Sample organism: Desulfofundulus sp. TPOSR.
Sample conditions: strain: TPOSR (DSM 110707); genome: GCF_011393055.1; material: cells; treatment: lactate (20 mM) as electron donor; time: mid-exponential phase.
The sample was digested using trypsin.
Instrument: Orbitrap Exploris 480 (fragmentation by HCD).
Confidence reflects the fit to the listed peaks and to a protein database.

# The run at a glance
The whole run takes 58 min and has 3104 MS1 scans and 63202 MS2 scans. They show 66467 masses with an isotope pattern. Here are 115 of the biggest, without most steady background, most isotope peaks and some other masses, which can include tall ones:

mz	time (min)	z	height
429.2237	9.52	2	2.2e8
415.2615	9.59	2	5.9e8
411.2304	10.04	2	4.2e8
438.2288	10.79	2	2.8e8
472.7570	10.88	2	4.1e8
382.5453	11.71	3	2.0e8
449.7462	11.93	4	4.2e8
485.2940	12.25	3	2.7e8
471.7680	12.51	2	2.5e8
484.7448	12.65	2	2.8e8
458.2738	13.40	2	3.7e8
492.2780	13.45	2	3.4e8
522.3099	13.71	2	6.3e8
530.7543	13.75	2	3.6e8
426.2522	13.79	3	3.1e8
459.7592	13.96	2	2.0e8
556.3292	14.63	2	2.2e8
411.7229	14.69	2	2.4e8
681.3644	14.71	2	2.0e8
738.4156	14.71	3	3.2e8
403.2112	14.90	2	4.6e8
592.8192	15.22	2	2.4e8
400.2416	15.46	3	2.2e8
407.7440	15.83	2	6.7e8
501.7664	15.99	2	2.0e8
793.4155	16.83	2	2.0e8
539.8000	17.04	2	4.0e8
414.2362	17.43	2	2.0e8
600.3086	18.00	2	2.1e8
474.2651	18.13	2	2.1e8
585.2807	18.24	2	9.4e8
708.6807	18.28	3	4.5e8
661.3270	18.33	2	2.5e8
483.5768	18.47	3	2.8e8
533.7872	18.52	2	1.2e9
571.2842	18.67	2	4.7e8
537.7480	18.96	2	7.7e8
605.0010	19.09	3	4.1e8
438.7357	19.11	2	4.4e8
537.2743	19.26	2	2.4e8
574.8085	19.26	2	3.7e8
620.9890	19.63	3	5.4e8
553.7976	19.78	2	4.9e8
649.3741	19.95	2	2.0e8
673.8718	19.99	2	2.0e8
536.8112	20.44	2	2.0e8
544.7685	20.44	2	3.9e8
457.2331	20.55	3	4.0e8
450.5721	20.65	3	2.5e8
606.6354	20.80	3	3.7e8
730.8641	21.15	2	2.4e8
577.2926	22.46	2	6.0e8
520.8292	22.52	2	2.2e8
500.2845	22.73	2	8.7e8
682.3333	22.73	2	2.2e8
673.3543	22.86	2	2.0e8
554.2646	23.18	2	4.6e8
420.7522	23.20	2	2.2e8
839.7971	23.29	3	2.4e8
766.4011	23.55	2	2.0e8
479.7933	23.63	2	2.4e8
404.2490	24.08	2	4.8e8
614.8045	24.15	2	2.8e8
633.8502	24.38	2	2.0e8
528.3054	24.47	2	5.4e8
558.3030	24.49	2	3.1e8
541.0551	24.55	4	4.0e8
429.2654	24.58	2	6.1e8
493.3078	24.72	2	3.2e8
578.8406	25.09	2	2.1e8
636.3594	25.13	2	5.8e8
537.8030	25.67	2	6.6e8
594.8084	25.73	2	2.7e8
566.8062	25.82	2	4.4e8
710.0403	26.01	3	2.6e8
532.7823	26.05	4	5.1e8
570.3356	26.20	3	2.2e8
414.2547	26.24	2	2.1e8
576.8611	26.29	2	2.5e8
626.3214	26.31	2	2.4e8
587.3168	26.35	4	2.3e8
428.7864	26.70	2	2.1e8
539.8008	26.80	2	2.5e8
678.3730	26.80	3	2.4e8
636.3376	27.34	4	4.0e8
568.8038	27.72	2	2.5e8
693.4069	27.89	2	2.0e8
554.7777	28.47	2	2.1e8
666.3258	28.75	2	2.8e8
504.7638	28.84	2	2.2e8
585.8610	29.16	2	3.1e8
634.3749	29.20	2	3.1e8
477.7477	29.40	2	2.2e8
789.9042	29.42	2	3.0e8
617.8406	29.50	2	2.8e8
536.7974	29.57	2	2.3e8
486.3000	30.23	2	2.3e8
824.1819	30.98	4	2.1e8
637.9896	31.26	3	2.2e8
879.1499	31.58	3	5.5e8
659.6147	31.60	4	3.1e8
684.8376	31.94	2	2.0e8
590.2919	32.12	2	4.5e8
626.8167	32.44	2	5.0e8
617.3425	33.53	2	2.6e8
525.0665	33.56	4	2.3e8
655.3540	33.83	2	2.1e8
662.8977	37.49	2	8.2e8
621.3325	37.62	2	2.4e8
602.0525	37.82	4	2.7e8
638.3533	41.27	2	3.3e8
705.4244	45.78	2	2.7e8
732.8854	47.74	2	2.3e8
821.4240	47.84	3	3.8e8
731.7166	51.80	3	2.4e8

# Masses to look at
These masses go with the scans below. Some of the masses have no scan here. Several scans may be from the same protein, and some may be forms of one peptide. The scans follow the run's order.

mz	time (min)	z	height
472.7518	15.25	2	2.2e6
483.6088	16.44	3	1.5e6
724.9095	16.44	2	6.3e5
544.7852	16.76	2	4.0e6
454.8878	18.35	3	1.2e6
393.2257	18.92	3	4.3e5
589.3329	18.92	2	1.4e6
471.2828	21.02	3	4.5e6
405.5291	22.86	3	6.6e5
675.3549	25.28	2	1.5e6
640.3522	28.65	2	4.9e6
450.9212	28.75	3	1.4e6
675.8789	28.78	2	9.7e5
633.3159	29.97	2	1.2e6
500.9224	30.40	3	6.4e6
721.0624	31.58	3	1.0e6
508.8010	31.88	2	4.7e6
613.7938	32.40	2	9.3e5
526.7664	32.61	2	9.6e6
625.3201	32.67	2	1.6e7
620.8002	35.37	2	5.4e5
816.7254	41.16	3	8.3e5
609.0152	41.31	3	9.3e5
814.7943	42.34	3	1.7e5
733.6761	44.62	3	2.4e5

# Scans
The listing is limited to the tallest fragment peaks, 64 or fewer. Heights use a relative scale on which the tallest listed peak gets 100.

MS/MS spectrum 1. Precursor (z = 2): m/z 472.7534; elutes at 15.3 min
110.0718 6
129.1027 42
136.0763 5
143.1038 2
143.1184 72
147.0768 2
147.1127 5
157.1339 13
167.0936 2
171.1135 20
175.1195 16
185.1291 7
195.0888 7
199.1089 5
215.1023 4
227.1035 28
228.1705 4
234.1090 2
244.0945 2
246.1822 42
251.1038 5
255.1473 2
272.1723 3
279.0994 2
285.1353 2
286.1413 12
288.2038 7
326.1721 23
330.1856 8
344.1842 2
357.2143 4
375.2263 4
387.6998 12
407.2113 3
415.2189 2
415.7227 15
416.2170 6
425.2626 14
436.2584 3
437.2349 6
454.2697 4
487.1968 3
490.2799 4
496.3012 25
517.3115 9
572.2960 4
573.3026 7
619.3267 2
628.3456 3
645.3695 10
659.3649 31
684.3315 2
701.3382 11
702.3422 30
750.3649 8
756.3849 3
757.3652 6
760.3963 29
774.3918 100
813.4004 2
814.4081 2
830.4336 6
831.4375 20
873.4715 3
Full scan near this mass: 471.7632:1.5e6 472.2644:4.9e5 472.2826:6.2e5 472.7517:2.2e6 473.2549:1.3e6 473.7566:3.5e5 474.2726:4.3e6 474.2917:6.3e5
What each peak is:
* 175.1195 = y1 +R
* 288.2038 = y2 +I
* 425.2626 = y3 +H
* 496.3012 = y4 +A
* 659.3649 = y5 +Y
* 330.1856 = y5++
* 774.3918 = y6 +D
* 387.6998 = y6++
* 437.2349 = y7++ +V
* 171.1135 = b2 +AV
* 286.1413 = b3 +D
* 756.3849 = y6-H2O
* 757.3652 = y6-NH3
* 143.1184 = a2
* 215.1023 = int(VD)
* 251.1038 = int(DY-CO)
* 279.0994 = int(DY)
* 487.1968 = int(DYAH)
* 110.0718 = H immonium
* 136.0763 = Y immonium
Top hit: AVDYAHIR
How sure: 0.99

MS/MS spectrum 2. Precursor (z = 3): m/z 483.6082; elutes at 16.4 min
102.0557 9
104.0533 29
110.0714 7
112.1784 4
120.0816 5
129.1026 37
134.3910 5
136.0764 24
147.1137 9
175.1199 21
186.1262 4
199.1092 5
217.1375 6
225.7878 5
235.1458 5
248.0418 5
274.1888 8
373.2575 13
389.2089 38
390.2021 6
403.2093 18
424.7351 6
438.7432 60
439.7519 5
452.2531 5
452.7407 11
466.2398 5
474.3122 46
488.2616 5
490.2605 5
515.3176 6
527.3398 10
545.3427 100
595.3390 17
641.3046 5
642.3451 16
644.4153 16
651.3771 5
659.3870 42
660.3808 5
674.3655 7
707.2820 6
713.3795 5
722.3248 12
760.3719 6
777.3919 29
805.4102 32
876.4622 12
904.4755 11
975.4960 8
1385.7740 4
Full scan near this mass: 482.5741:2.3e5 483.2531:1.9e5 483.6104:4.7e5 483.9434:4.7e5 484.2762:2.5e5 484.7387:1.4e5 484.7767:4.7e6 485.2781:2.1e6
What each peak is:
* 175.1199 = y1 +R
* 274.1888 = y2 +V
* 373.2575 = y3 +V
* 474.3122 = y4 +T
* 545.3427 = y5 +A
* 644.4153 = y6 +V
* 595.3390 = y10++
* 659.3870 = y11++ +K
* 642.3451 = b5
* 805.4102 = b6 +Y
* 403.2093 = b6++
* 904.4755 = b7 +V
* 452.7407 = b7++
* 975.4960 = b8 +A
* 488.2616 = b8++
* 527.3398 = y5-H2O
* 102.0557 = E immonium
* 104.0533 = M immonium
* 136.0764 = Y immonium
Top hit: MKRPEYVATVVR
How sure: 0.99

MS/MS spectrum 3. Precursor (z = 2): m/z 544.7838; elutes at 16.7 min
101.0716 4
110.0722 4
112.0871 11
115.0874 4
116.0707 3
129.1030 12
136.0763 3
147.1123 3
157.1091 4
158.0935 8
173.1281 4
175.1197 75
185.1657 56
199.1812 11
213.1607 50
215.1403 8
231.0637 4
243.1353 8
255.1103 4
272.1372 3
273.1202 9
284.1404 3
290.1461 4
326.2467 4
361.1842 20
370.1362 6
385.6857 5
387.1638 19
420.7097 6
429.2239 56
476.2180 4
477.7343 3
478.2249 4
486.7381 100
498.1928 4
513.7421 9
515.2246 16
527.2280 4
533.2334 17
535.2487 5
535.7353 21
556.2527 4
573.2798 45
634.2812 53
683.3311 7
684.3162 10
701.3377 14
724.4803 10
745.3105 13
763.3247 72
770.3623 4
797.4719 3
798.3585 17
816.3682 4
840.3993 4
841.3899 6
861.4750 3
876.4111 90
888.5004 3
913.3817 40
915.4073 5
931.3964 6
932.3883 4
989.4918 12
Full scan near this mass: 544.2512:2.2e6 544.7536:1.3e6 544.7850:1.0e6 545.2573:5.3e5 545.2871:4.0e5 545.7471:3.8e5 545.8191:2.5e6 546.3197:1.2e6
What each peak is:
* 175.1197 = y1 +R
* 361.1842 = y3 +GE
* 533.2334 = y5 +GD
* 634.2812 = y6 +T
* 763.3247 = y7 +E
* 876.4111 = y8 +I
* 989.4918 = y9 +L
* 213.1607 = b2 +VL
* 326.2467 = b3 +I
* 157.1091 = y1-H2O
* 158.0935 = y1-NH3
* 515.2246 = y5-H2O
* 745.3105 = y7-H2O
* 486.7381 = y9-NH3++
* 185.1657 = a2
* 215.1403 = int(IE-CO)
* 243.1353 = int(IE)
* 112.0871 = R-NH3 immonium
Top hit: VLIETGDGER
How sure: 0.99

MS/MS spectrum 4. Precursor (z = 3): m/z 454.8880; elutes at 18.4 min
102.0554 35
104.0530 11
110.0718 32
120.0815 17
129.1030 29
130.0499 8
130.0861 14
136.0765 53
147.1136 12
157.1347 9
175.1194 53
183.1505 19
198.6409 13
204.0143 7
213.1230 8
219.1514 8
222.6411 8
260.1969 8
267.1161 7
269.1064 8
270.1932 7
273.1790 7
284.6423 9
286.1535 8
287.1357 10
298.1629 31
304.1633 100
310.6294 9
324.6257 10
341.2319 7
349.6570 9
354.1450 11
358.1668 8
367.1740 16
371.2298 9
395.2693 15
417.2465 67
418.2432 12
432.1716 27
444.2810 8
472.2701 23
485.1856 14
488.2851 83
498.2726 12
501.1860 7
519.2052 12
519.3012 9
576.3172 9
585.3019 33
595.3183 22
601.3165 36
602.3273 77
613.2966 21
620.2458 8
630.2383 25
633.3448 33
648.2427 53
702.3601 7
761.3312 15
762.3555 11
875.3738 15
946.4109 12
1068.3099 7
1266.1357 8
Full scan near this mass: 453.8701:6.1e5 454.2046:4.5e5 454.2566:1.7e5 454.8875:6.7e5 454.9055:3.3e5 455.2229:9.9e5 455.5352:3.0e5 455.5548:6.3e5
What each peak is:
* 175.1194 = y1 +R
* 304.1633 = y2 +E
* 417.2465 = y3 +I
* 488.2851 = y4 +A
* 602.3273 = y5 +N
* 432.1716 = b3 +YMH
* 519.2052 = b4 +S
* 648.2427 = b5 +E
* 324.6257 = b5++
* 761.3312 = b6 +I
* 875.3738 = b7 +N
* 946.4109 = b8 +A
* 286.1535 = y2-H2O
* 287.1357 = y2-NH3
* 585.3019 = y5-NH3
* 630.2383 = b5-H2O
* 267.1161 = a2
* 269.1064 = int(MH)
* 485.1856 = int(MHSE)
* 102.0554 = E immonium
* 104.0530 = M immonium
* 110.0718 = H immonium
* 136.0765 = Y immonium
Top hit: YMHSEINAIER
How sure: 0.99

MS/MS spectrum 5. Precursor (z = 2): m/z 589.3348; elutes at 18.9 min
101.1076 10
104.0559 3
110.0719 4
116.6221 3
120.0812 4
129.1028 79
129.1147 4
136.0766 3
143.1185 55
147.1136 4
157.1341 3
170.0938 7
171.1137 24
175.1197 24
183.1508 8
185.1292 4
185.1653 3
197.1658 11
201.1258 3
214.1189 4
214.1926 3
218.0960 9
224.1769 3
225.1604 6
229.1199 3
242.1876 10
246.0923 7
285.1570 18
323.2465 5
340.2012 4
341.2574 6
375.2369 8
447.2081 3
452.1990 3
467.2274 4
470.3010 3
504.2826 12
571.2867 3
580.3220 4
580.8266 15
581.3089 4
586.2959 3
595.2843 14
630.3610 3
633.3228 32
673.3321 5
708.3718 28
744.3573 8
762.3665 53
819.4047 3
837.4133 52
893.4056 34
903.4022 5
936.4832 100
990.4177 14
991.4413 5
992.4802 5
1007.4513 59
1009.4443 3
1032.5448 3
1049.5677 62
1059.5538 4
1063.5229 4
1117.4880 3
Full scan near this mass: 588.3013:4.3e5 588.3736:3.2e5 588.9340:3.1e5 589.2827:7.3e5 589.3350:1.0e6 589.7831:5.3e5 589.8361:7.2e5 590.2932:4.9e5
What each peak is:
* 175.1197 = y1 +R
* 467.2274 = y3 +YE
* 595.2843 = y4 +Q
* 708.3718 = y5 +I
* 837.4133 = y6 +E
* 936.4832 = y7 +V
* 1049.5677 = y8 +L
* 242.1876 = b2 +KL
* 341.2574 = b3 +V
* 470.3010 = b4 +E
* 819.4047 = y6-H2O
* 1032.5448 = y8-NH3
* 224.1769 = b2-H2O
* 225.1604 = b2-NH3
* 323.2465 = b3-H2O
* 101.1076 = a1
* 214.1926 = a2
* 580.8266 = precursor-NH3++
* 129.1147 = R immonium
* 136.0766 = Y immonium
Top hit: KLVEIQYER
How sure: 0.99
Likely also present: AVNMEEESLR [z=2] - b2 171.1137, b3 285.1570, y3 375.2369, y4 504.2826, y5 633.3228, y6 762.3665, y7 893.4056, y8 1007.4513

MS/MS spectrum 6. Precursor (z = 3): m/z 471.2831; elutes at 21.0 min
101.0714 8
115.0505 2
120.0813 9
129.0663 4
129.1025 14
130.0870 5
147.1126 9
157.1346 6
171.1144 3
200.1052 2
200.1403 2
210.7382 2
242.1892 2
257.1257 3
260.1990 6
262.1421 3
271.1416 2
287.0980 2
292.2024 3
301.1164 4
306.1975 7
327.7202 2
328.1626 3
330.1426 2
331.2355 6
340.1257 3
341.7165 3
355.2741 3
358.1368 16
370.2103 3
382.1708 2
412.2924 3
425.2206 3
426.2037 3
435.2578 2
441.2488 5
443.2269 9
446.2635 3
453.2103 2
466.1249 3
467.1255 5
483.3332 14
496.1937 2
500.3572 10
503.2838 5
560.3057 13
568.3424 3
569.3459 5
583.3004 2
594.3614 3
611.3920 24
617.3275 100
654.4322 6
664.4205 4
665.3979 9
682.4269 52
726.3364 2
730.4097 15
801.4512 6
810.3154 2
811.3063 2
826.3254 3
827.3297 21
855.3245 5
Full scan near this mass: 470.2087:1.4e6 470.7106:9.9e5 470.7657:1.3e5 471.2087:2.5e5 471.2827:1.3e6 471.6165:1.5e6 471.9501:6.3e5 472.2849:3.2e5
What each peak is: -
Top hit: none found

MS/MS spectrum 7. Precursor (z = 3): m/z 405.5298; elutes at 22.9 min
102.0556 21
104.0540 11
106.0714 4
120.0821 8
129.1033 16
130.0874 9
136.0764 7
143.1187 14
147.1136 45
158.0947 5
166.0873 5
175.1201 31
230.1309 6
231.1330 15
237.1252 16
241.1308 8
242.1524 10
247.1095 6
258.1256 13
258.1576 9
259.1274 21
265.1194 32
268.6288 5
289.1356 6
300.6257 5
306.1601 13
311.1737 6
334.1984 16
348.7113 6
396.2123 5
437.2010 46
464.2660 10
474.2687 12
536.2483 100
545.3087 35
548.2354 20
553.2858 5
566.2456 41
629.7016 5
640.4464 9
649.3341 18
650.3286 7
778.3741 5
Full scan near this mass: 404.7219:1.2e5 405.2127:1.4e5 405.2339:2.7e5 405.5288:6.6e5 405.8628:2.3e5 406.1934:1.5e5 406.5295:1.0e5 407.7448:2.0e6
What each peak is:
* 175.1201 = y1 +R
* 306.1601 = y2 +M
* 437.2010 = y3 +M
* 566.2456 = y4 +E
* 258.1576 = b2 +TR
* 536.2483 = b4 +YD
* 268.6288 = b4++
* 649.3341 = b5 +I
* 778.3741 = b6 +E
* 158.0947 = y1-NH3
* 289.1356 = y2-NH3
* 548.2354 = y4-H2O
* 241.1308 = b2-NH3
* 102.0556 = E immonium
* 104.0540 = M immonium
* 136.0764 = Y immonium
Top hit: TRYDIEMMR
How sure: 0.99

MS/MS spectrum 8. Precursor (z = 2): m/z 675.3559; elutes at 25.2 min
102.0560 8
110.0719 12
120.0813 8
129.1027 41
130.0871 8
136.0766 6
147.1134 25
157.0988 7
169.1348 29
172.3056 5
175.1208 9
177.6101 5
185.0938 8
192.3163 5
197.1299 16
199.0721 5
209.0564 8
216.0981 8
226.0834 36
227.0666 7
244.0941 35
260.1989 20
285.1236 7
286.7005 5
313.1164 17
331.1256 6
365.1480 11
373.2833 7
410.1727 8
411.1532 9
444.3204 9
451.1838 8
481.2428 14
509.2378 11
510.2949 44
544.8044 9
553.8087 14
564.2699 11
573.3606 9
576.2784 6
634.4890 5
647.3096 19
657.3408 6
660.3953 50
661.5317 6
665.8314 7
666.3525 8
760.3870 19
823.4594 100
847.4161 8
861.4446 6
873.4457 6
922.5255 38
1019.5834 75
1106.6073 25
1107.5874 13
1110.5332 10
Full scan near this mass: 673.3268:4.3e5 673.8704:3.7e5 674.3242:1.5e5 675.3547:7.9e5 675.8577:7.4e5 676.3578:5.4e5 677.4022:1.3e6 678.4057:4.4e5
What each peak is:
* 147.1134 = y1 +K
* 260.1989 = y2 +I
* 373.2833 = y3 +I
* 444.3204 = y4 +A
* 573.3606 = y5 +E
* 660.3953 = y6 +S
* 823.4594 = y7 +Y
* 922.5255 = y8 +V
* 1019.5834 = y9 +P
* 510.2949 = y9++
* 1106.6073 = y10 +S
* 553.8087 = y10++
* 244.0941 = b2 +EN
* 331.1256 = b3 +S
* 129.1027 = y1-H2O
* 130.0871 = y1-NH3
* 544.8044 = y10-H2O++
* 226.0834 = b2-H2O
* 227.0666 = b2-NH3
* 313.1164 = b3-H2O
* 410.1727 = b4-H2O
* 411.1532 = b4-NH3
* 509.2378 = b5-H2O
* 102.0560 = a1
* 216.0981 = a2
* 666.3525 = precursor-H2O++
* 157.0988 = int(SP-CO)
* 169.1348 = int(PV-CO)
* 185.0938 = int(SP)
* 197.1299 = int(PV)
* 451.1838 = int(YSEA)
* 647.3096 = int(PVYSEA)
* 136.0766 = Y immonium
Top hit: ENSPVYSEAIIK
How sure: 0.99

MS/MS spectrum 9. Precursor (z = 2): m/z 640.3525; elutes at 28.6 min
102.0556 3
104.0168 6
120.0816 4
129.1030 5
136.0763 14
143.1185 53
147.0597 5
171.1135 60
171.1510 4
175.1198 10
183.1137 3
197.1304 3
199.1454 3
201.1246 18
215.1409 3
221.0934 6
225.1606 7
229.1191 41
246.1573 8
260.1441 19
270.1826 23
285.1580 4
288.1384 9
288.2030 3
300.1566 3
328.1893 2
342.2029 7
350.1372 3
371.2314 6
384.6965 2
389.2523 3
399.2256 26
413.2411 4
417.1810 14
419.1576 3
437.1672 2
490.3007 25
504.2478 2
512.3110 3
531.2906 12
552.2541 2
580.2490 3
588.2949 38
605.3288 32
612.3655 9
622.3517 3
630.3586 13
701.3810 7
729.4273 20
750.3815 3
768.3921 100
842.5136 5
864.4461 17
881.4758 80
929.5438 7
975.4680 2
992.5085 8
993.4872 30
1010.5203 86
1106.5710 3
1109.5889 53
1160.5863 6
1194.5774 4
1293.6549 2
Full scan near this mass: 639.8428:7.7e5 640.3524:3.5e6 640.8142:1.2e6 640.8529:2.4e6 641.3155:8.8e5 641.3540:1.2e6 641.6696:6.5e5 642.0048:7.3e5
What each peak is:
* 175.1198 = y1 +R
* 288.2030 = y2 +L
* 389.2523 = y3 +T
* 490.3007 = y4 +T
* 605.3288 = y5 +D
* 768.3921 = y6 +Y
* 384.6965 = y6++
* 881.4758 = y7 +I
* 1010.5203 = y8 +E
* 1109.5889 = y9 +V
* 171.1135 = b2 +AV
* 270.1826 = b3 +V
* 399.2256 = b4 +E
* 512.3110 = b5 +I
* 750.3815 = y6-H2O
* 864.4461 = y7-NH3
* 993.4872 = y8-NH3
* 143.1185 = a2
* 371.2314 = a4
* 171.1510 = int(VV-CO)
* 197.1304 = int(TL-H2O)
* 199.1454 = int(VV)
* 201.1246 = int(VE-CO)
* 215.1409 = int(TL)
* 229.1191 = int(VE)
* 328.1893 = int(VVE)
* 342.2029 = int(VEI)
* 102.0556 = E immonium
* 136.0763 = Y immonium
Top hit: AVVEIYDTTLR
How sure: 0.99
Likely also present: YGESIVVGIDAR [z=2] - b2 221.0934, y2 246.1573, b3 350.1372, b4 437.1672, y5 531.2906, y6 630.3586, y7 729.4273, y8 842.5136, y9 929.5438

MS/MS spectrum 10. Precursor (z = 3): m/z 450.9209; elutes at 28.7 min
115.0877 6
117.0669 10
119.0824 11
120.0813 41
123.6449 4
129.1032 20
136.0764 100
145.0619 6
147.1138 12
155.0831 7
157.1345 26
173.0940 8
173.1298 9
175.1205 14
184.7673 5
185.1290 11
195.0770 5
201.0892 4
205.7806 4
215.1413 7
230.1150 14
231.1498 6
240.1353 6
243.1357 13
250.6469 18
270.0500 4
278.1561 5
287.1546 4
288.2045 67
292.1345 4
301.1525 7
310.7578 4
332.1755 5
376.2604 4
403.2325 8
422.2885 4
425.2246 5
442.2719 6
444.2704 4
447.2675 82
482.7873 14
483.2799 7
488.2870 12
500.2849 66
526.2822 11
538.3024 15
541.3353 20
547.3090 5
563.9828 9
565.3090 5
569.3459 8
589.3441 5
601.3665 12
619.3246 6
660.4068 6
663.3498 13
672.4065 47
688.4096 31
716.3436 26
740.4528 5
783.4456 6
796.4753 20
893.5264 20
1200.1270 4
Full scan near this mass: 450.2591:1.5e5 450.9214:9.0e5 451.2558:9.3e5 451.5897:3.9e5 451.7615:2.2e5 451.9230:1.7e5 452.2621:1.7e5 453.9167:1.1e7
What each peak is:
* 175.1205 = y1 +R
* 288.2045 = y2 +I
* 403.2325 = y3 +D
* 500.2849 = y4 +P
* 250.6469 = y4++
* 663.3498 = y5 +Y
* 332.1755 = y5++
* 442.2719 = b4
* 541.3353 = b5 +V
* 688.4096 = b6 +F
* 157.1345 = int(AL-CO)
* 185.1290 = int(AL)
* 215.1413 = int(LE-CO)
* 243.1357 = int(LE)
* 120.0813 = F immonium
* 136.0764 = Y immonium
Top hit: KALEVFYPDIR
How sure: 0.99

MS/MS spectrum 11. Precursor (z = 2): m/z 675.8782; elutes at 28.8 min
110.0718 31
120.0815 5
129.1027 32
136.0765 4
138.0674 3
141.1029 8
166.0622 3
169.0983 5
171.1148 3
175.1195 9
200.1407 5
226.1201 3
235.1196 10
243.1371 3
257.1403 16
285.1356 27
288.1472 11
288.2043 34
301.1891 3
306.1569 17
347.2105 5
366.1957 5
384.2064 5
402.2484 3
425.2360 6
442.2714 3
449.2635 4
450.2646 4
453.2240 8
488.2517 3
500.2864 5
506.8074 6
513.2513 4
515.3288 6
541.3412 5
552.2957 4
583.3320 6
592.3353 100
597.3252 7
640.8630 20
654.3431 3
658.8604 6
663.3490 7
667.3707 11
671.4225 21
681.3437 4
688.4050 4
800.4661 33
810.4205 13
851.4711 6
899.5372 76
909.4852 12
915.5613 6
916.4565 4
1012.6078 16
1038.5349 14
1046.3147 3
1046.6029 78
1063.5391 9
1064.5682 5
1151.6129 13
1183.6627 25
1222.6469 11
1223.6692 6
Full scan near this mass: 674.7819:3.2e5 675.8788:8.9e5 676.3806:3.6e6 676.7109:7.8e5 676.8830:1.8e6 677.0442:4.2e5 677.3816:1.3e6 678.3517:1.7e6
Same neutral mass as scan 10, at another charge and at about the same time. Shared peaks include that scan's b4, b5, b6, y1, y2, y4 and y5.
What each peak is:
* 175.1195 = y1 +R
* 288.2043 = y2 +I
* 500.2864 = y4 +PD
* 663.3490 = y5 +Y
* 810.4205 = y6 +F
* 909.4852 = y7 +V
* 1038.5349 = y8 +E
* 1151.6129 = y9 +L
* 1222.6469 = y10 +A
* 200.1407 = b2 +KA
* 442.2714 = b4 +LE
* 541.3412 = b5 +V
* 688.4050 = b6 +F
* 851.4711 = b7 +Y
* 1063.5391 = b9 +PD
* 425.2360 = b4-NH3
* 667.3707 = precursor-NH3++
* 120.0815 = F immonium
* 136.0765 = Y immonium
Top hit: KALEVFYPDIR
How sure: 0.99

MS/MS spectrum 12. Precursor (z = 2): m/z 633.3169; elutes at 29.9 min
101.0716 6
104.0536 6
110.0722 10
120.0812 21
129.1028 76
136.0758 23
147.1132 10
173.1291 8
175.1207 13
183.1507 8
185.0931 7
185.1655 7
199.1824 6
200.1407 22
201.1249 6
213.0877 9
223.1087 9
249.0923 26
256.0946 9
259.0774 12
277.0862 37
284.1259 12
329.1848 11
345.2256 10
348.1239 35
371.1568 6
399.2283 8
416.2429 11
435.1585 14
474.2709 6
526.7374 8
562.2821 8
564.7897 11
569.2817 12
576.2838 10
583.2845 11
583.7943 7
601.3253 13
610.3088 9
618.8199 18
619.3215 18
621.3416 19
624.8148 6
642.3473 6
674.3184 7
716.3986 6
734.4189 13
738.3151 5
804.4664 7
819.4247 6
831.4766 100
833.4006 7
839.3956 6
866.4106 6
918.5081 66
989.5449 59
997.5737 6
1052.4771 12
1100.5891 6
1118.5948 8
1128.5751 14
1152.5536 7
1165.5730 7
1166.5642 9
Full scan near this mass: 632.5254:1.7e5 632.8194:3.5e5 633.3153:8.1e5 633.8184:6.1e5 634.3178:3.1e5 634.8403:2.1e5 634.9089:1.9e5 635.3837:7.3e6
What each peak is: -
Top hit: not identified

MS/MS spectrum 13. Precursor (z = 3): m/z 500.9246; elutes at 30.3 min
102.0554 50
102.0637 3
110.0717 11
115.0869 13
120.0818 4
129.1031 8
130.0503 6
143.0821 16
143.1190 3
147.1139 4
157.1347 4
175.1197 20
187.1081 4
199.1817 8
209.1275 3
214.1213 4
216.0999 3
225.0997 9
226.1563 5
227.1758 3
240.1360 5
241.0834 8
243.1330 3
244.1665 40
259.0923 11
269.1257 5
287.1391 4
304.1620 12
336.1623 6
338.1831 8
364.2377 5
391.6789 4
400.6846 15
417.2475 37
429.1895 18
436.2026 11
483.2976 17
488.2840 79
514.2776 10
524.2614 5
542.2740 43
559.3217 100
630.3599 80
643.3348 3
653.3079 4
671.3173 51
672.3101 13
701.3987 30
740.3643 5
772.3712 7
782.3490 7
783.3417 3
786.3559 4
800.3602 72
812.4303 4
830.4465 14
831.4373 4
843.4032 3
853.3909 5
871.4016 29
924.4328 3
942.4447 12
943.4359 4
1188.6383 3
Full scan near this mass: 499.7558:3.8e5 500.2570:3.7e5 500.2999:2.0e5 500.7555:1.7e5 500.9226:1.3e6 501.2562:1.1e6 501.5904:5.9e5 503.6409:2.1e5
What each peak is:
* 175.1197 = y1 +R
* 630.3599 = y5
* 701.3987 = y6 +A
* 830.4465 = y7 +E
* 671.3173 = b6
* 800.3602 = b7 +E
* 871.4016 = b8 +A
* 812.4303 = y7-H2O
* 653.3079 = b6-H2O
* 782.3490 = b7-H2O
* 853.3909 = b8-H2O
* 102.0554 = E immonium
Top hit: (-17.03)-QLAM(+15.99)EVEALREGR
How sure: 0.40

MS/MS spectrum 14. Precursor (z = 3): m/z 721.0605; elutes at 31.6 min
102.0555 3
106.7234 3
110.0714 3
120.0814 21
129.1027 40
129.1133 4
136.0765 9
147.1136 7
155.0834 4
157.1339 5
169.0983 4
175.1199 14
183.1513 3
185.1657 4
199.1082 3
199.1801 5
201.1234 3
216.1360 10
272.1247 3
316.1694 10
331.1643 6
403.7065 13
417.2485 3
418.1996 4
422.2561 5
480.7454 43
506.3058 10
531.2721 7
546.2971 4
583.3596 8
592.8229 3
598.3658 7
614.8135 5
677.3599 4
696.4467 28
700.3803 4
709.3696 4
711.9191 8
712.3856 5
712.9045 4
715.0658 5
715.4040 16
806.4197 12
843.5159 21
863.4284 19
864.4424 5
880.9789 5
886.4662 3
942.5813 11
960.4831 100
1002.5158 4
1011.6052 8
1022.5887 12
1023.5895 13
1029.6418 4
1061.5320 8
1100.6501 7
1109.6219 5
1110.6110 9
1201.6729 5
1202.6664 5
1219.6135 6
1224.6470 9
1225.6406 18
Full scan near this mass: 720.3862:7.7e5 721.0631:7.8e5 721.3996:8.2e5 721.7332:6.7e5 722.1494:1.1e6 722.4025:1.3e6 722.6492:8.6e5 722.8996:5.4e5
What each peak is:
* 175.1199 = y1 +R
* 417.2485 = y3 +LE
* 546.2971 = y4 +E
* 806.4197 = y6 +PY
* 403.7065 = y6++
* 863.4284 = y7 +G
* 960.4831 = y8 +P
* 480.7454 = y8++
* 1061.5320 = y9 +T
* 531.2721 = y9++
* 1219.6135 = y11 +SA
* 583.3596 = b5
* 696.4467 = b6 +I
* 843.5159 = b7 +F
* 422.2561 = b7++
* 942.5813 = b8 +V
* 1100.6501 = b10 +SA
* 1011.6052 = b9-H2O
* 506.3058 = b9-H2O++
* 715.0658 = precursor-H2O+++
* 155.0834 = int(PG)
* 199.1082 = int(TP)
* 102.0555 = E immonium
* 120.0814 = F immonium
* 129.1133 = R immonium
* 136.0765 = Y immonium
Top hit: KINQVIFVSATPGPYELER
How sure: 0.99

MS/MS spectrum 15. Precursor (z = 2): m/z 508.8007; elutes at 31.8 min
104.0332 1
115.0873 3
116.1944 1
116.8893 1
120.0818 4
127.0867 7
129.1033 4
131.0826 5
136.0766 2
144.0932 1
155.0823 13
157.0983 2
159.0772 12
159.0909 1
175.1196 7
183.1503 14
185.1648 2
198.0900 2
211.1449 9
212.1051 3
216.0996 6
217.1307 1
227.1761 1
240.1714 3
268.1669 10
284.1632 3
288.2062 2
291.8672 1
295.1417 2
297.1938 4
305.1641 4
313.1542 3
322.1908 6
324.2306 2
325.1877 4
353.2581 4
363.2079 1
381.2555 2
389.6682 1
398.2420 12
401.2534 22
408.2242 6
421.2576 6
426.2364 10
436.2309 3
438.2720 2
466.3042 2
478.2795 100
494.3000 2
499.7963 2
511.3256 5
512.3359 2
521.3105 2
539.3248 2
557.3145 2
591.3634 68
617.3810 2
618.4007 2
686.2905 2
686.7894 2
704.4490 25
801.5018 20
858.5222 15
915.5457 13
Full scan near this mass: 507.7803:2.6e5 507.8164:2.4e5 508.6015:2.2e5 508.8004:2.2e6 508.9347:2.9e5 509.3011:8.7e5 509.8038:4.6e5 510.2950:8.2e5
What each peak is:
* 175.1196 = y1 +R
* 322.1908 = y2 +F
* 421.2576 = y3 +V
* 478.2795 = y4 +G
* 591.3634 = y5 +I
* 704.4490 = y6 +L
* 801.5018 = y7 +P
* 401.2534 = y7++
* 858.5222 = y8 +G
* 915.5457 = y9 +G
* 159.0772 = b2 +TG
* 216.0996 = b3 +G
* 313.1542 = b4 +P
* 426.2364 = b5 +L
* 539.3248 = b6 +I
* 305.1641 = y2-NH3
* 198.0900 = b3-H2O
* 295.1417 = b4-H2O
* 408.2242 = b5-H2O
* 521.3105 = b6-H2O
* 131.0826 = a2
* 398.2420 = a5
* 511.3256 = a6
* 499.7963 = precursor-H2O++
* 127.0867 = int(GP-CO)
* 129.1033 = int(GV-CO)
* 155.0823 = int(GP)
* 157.0983 = int(GV)
* 183.1503 = int(PL-CO)
* 211.1449 = int(PL)
* 212.1051 = int(GGP)
* 227.1761 = int(LI)
* 268.1669 = int(GPL)
* 324.2306 = int(PLI)
* 325.1877 = int(GGPL)
* 120.0818 = F immonium
Top hit: TGGPLIGVFR
How sure: 0.99

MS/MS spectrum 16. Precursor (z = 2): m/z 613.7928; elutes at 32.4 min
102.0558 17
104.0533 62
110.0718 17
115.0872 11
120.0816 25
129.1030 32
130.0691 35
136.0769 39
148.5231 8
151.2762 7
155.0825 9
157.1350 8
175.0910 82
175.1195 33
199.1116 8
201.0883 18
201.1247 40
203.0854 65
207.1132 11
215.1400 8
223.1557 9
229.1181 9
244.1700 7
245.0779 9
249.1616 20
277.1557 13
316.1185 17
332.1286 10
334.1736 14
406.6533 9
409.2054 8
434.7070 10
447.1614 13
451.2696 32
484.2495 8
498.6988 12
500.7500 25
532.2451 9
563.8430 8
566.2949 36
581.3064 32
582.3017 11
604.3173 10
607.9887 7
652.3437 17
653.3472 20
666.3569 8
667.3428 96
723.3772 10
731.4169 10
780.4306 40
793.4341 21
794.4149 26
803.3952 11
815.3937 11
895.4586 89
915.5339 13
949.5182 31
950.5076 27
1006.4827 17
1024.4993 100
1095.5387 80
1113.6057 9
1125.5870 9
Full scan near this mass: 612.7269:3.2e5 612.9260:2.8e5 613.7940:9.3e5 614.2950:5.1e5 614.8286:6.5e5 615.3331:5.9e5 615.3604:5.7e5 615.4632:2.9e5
What each peak is:
* 175.1195 = y1 +R
* 451.2696 = y3 +YL
* 566.2949 = y4 +D
* 667.3428 = y5 +T
* 334.1736 = y5++
* 780.4306 = y6 +L
* 895.4586 = y7 +D
* 1024.4993 = y8 +E
* 1095.5387 = y9 +A
* 203.0854 = b2 +MA
* 332.1286 = b3 +E
* 447.1614 = b4 +D
* 1006.4827 = y8-H2O
* 175.0910 = a2
* 201.0883 = int(AE)
* 215.1400 = int(LT)
* 245.0779 = int(ED)
* 249.1616 = int(YL-CO)
* 277.1557 = int(YL)
* 102.0558 = E immonium
* 104.0533 = M immonium
* 136.0769 = Y immonium
Top hit: MAEDLTDYLR
How sure: 0.99
Likely also present: DIPETVTEASAAAGYVSR [z=3] - b2 229.1181, y5 581.3064, y6 652.3437, y7 723.3772, y8 794.4149

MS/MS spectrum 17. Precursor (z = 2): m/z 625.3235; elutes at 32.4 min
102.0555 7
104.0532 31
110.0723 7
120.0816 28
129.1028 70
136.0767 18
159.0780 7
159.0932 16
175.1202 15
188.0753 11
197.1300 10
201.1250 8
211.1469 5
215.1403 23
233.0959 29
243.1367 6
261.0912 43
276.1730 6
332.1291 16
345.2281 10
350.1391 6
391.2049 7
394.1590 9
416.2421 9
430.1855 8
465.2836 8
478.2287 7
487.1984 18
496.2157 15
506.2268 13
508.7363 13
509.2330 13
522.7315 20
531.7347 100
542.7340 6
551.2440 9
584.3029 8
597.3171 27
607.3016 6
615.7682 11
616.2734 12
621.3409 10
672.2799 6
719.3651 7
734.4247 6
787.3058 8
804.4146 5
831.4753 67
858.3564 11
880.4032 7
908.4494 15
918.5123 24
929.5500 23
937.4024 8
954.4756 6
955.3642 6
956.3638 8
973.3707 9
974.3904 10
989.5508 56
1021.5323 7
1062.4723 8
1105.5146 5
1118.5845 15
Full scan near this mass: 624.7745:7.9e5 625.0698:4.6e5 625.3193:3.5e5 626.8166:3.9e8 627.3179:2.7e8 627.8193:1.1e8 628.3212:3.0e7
What each peak is: -
Top hit: unknown

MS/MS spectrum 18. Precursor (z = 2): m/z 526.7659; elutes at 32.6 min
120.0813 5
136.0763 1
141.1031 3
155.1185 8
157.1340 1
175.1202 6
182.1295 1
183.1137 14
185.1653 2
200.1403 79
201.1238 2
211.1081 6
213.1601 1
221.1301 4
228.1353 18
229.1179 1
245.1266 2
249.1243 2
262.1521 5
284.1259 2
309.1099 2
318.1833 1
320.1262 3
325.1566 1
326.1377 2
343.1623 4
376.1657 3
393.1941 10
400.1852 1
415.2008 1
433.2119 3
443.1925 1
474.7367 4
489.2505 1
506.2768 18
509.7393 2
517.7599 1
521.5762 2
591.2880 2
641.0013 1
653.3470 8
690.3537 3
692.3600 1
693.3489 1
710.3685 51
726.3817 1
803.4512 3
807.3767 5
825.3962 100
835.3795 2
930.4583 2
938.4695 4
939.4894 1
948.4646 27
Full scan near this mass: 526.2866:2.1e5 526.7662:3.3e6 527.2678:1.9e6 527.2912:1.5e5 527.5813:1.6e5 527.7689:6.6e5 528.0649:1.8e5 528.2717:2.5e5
What each peak is:
* 175.1202 = y1 +R
* 262.1521 = y2 +S
* 393.1941 = y3 +M
* 506.2768 = y4 +L
* 653.3470 = y5 +F
* 710.3685 = y6 +G
* 825.3962 = y7 +D
* 228.1353 = b2 +NL
* 343.1623 = b3 +D
* 400.1852 = b4 +G
* 245.1266 = y2-NH3
* 376.1657 = y3-NH3
* 489.2505 = y4-NH3
* 692.3600 = y6-H2O
* 693.3489 = y6-NH3
* 807.3767 = y7-H2O
* 211.1081 = b2-NH3
* 325.1566 = b3-H2O
* 326.1377 = b3-NH3
* 200.1403 = a2
* 517.7599 = precursor-H2O++
* 201.1238 = int(LD-CO)
* 229.1179 = int(LD)
* 318.1833 = int(GFL)
* 320.1262 = int(DGF)
* 433.2119 = int(LDGF)
* 120.0813 = F immonium
Top hit: NLDGFLMSR
How sure: 0.99

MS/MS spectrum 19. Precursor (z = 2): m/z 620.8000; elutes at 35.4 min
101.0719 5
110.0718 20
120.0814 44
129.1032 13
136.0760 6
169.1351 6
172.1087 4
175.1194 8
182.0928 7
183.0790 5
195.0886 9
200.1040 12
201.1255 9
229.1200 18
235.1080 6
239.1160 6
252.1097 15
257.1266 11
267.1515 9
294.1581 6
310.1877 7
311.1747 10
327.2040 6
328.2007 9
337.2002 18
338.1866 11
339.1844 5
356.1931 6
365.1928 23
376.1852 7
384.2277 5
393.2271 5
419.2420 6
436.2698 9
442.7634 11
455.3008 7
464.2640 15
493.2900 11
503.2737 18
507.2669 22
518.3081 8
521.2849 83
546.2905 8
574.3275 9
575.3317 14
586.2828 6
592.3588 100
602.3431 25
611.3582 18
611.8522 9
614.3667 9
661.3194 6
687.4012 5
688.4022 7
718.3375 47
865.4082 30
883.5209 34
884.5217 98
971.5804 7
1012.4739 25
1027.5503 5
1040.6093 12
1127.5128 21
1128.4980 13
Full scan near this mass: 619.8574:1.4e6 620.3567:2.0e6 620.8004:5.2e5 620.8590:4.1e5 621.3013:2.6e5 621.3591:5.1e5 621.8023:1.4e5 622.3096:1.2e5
What each peak is:
* 175.1194 = y1 +R
* 546.2905 = y4 +EIE
* 661.3194 = y5 +D
* 718.3375 = y6 +G
* 865.4082 = y7 +F
* 1012.4739 = y8 +F
* 1127.5128 = y9 +D
* 229.1200 = b2 +ID
* 376.1852 = b3 +F
* 201.1255 = a2
* 120.0814 = F immonium
Top hit: IDFFGDEIER
How sure: 0.99
Likely also present: QAGVPVLGWVGR [z=2] - b2 200.1040, b3 257.1266, b4 356.1931, y6 687.4012, y8 883.5209

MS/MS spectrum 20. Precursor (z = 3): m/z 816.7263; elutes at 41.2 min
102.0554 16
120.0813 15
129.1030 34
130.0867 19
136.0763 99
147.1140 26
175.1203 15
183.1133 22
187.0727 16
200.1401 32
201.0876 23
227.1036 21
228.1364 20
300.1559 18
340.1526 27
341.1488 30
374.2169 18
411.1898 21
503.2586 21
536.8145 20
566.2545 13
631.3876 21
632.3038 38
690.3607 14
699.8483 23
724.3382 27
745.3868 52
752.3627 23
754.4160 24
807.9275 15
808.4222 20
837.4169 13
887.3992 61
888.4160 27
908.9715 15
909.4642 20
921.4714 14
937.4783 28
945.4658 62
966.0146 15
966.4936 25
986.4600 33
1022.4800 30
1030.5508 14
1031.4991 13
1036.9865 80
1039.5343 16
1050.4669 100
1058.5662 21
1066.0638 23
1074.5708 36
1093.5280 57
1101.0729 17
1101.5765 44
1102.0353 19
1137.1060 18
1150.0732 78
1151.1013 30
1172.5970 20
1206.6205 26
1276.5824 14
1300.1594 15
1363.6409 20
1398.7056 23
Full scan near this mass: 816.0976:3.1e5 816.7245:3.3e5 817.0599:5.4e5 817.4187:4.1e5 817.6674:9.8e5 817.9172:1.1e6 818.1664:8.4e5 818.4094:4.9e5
What each peak is:
* 175.1203 = y1 +R
* 374.2169 = y4 +AGA
* 503.2586 = y5 +E
* 632.3038 = y6 +E
* 745.3868 = y7 +L
* 945.4658 = y9 +EA
* 1058.5662 = y10 +L
* 1172.5970 = y11 +N
* 1398.7056 = y13 +PE
* 699.8483 = y13++
* 724.3382 = b6
* 887.3992 = b7 +Y
* 1050.4669 = b8 +Y
* 1276.5824 = b10 +PE
* 752.3627 = b12++ +NL
* 1022.4800 = a8
* 341.1488 = int(PEN)
* 102.0554 = E immonium
* 120.0813 = F immonium
* 136.0763 = Y immonium
Top hit: DRAFSFYYPENLEALEEAGAR
How sure: 0.99

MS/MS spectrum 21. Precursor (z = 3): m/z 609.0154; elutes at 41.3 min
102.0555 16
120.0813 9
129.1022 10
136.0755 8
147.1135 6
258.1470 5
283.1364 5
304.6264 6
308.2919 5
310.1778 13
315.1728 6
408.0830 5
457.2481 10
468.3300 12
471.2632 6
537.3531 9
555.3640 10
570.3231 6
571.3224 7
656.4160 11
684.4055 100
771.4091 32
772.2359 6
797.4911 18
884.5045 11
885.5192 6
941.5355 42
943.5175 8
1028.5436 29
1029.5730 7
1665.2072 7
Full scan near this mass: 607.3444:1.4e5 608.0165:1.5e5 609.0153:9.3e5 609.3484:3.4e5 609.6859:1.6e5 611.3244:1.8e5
What each peak is:
* 147.1135 = y1 +K
* 310.1778 = y2 +Y
* 457.2481 = y3 +F
* 570.3231 = y4 +L
* 771.4091 = y6 +SN
* 471.2632 = y8++ +GL
* 1028.5436 = y9 +S
* 468.3300 = b4
* 555.3640 = b5 +S
* 684.4055 = b6 +E
* 797.4911 = b7 +L
* 941.5355 = b9 +SG
* 571.3224 = b11++ +LS
* 129.1022 = y1-H2O
* 537.3531 = b5-H2O
* 656.4160 = a6
* 258.1470 = int(LSG)
* 102.0555 = E immonium
* 120.0813 = F immonium
* 136.0755 = Y immonium
Top hit: RVLVSELSGLSNLFYK
How sure: 0.99

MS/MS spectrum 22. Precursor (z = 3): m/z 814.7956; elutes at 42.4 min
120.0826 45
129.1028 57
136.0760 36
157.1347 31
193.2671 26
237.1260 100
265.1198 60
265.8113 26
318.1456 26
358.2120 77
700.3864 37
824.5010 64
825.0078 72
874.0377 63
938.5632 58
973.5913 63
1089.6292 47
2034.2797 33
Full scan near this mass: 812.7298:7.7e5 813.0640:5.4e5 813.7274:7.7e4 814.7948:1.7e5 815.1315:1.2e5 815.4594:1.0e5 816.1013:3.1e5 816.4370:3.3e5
What each peak is:
* 358.2120 = y3 +PNK
* 824.5010 = y15++
* 874.0377 = y16++ +V
* 973.5913 = y18++ +AQ
* 1089.6292 = y20++ +TM
* 265.1198 = b2 +TY
* 129.1028 = y1-H2O
* 237.1260 = a2
* 136.0760 = Y immonium
* 825.0078 = y15++ isotope
Top hit: TYTMAQVIQAVQRPTLVLAPNK
How sure: 0.60

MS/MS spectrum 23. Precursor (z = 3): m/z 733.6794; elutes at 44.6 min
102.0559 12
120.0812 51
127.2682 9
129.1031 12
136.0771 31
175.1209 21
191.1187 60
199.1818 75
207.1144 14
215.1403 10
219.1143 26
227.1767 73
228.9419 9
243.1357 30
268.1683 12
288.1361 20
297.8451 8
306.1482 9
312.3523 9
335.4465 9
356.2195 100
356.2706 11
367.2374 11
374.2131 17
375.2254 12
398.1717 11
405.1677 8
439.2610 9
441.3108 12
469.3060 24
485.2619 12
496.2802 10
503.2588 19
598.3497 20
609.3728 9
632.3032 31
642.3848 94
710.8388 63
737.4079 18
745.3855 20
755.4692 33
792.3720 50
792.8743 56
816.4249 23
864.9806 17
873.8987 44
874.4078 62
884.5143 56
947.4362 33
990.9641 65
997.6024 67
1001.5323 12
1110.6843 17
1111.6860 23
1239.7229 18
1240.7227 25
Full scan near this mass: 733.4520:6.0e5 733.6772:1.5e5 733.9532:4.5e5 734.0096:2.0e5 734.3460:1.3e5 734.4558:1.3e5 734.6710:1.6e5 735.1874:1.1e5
Relative to scan 20, this peptide measures about 249.14 Da lighter. Recurring here: scan 20's y1, y4, y5, y6 and y7.
What each peak is:
* 175.1209 = y1 +R
* 374.2131 = y4 +AGA
* 503.2588 = y5 +E
* 632.3032 = y6 +E
* 745.3855 = y7 +L
* 816.4249 = y8 +A
* 710.8388 = y13++
* 792.3720 = y14++ +Y
* 873.8987 = y15++ +Y
* 947.4362 = y16++ +F
* 990.9641 = y17++ +S
* 219.1143 = b2 +AF
* 306.1482 = b3 +S
* 288.1361 = b3-H2O
* 191.1187 = a2
* 398.1717 = int(SFY)
* 102.0559 = E immonium
* 120.0812 = F immonium
* 136.0771 = Y immonium
* 792.8743 = y14++ isotope
* 874.4078 = y15++ isotope
Top hit: AFSFYYPENLEALEEAGAR plus a sodium ion in place of a proton (+21.982 Da), site not determined
How sure: 0.90

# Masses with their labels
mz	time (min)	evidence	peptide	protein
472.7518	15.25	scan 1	AVDYAHIR	Putative protease (A0A1M6F5E0)
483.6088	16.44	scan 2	MKRPEYVATVVR	Putative protease (A0A1M6F5E0)
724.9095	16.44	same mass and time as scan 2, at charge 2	MKRPEYVATVVR	Putative protease (A0A1M6F5E0)
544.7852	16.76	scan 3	VLIETGDGER	Citramalate synthase (A0A1M6E4K7)
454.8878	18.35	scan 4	YMHSEINAIER	uvrB
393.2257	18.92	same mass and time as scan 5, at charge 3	KLVEIQYER	uvrB
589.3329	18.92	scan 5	KLVEIQYER	uvrB
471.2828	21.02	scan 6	not assigned	-
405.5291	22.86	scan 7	TRYDIEMMR	uvrB
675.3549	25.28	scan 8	ENSPVYSEAIIK	Citramalate synthase (A0A1M6E4K7)
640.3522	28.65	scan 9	AVVEIYDTTLR	Citramalate synthase (A0A1M6E4K7)
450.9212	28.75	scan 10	KALEVFYPDIR	Citramalate synthase (A0A1M6E4K7)
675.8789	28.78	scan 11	KALEVFYPDIR	Citramalate synthase (A0A1M6E4K7)
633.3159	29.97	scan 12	not assigned	-
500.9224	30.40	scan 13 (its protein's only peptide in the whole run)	(-17.03)-QLAM(+15.99)EVEALREGR (only a guess)	DNA-binding transcriptional regulator NtrC (A0A1M6CAM6), if the peptide is right (rests on one peptide)
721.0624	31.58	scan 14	KINQVIFVSATPGPYELER	uvrB
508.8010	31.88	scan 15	TGGPLIGVFR	cbiA
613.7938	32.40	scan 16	MAEDLTDYLR	uvrB
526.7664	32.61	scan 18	NLDGFLMSR	cbiA
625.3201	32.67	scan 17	not assigned	-
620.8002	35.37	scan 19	IDFFGDEIER	uvrB
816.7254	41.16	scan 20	DRAFSFYYPENLEALEEAGAR	cbiA
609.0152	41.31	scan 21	RVLVSELSGLSNLFYK	Citramalate synthase (A0A1M6E4K7)
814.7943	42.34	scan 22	TYTMAQVIQAVQRPTLVLAPNK (uncertain)	uvrB, if the peptide is right
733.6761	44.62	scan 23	AFSFYYPENLEALEEAGAR, carrying a sodium ion in place of a proton (+21.982 Da) at an undetermined site	cbiA

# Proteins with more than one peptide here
- Scans 1 and 2: 2 peptides of Putative protease (SAMN02745219_01370, A0A1M6F5E0, Desulfofundulus thermosubterraneus). These scans cover residues 54-61 and 252-263 of its 851 residues.
- Scans 3, 8, 9, 10, 11 and 21: 5 peptides of Citramalate synthase (SAMN02745219_01096, A0A1M6E4K7, Desulfofundulus thermosubterraneus). These scans cover residues 2-12, 326-341, 408-419, 446-456 and 480-489 of its 522 residues.
- Scans 4, 5, 7, 14, 16 and 19: 6 peptides of UvrABC system protein B (uvrB, A0A1M6C369, Desulfofundulus thermosubterraneus). These scans cover residues 178-186, 217-226, 293-301, 388-406, 460-469 and 477-487 of its 680 residues. Scan 22 may belong here too.
- Scans 15, 18, 20 and 23: 4 peptides of Cobyrinate a,c-diamide synthase (cbiA, A0A1M6DAQ9, Desulfofundulus thermosubterraneus). These scans cover residues 64-72 and 252-282 of its 469 residues.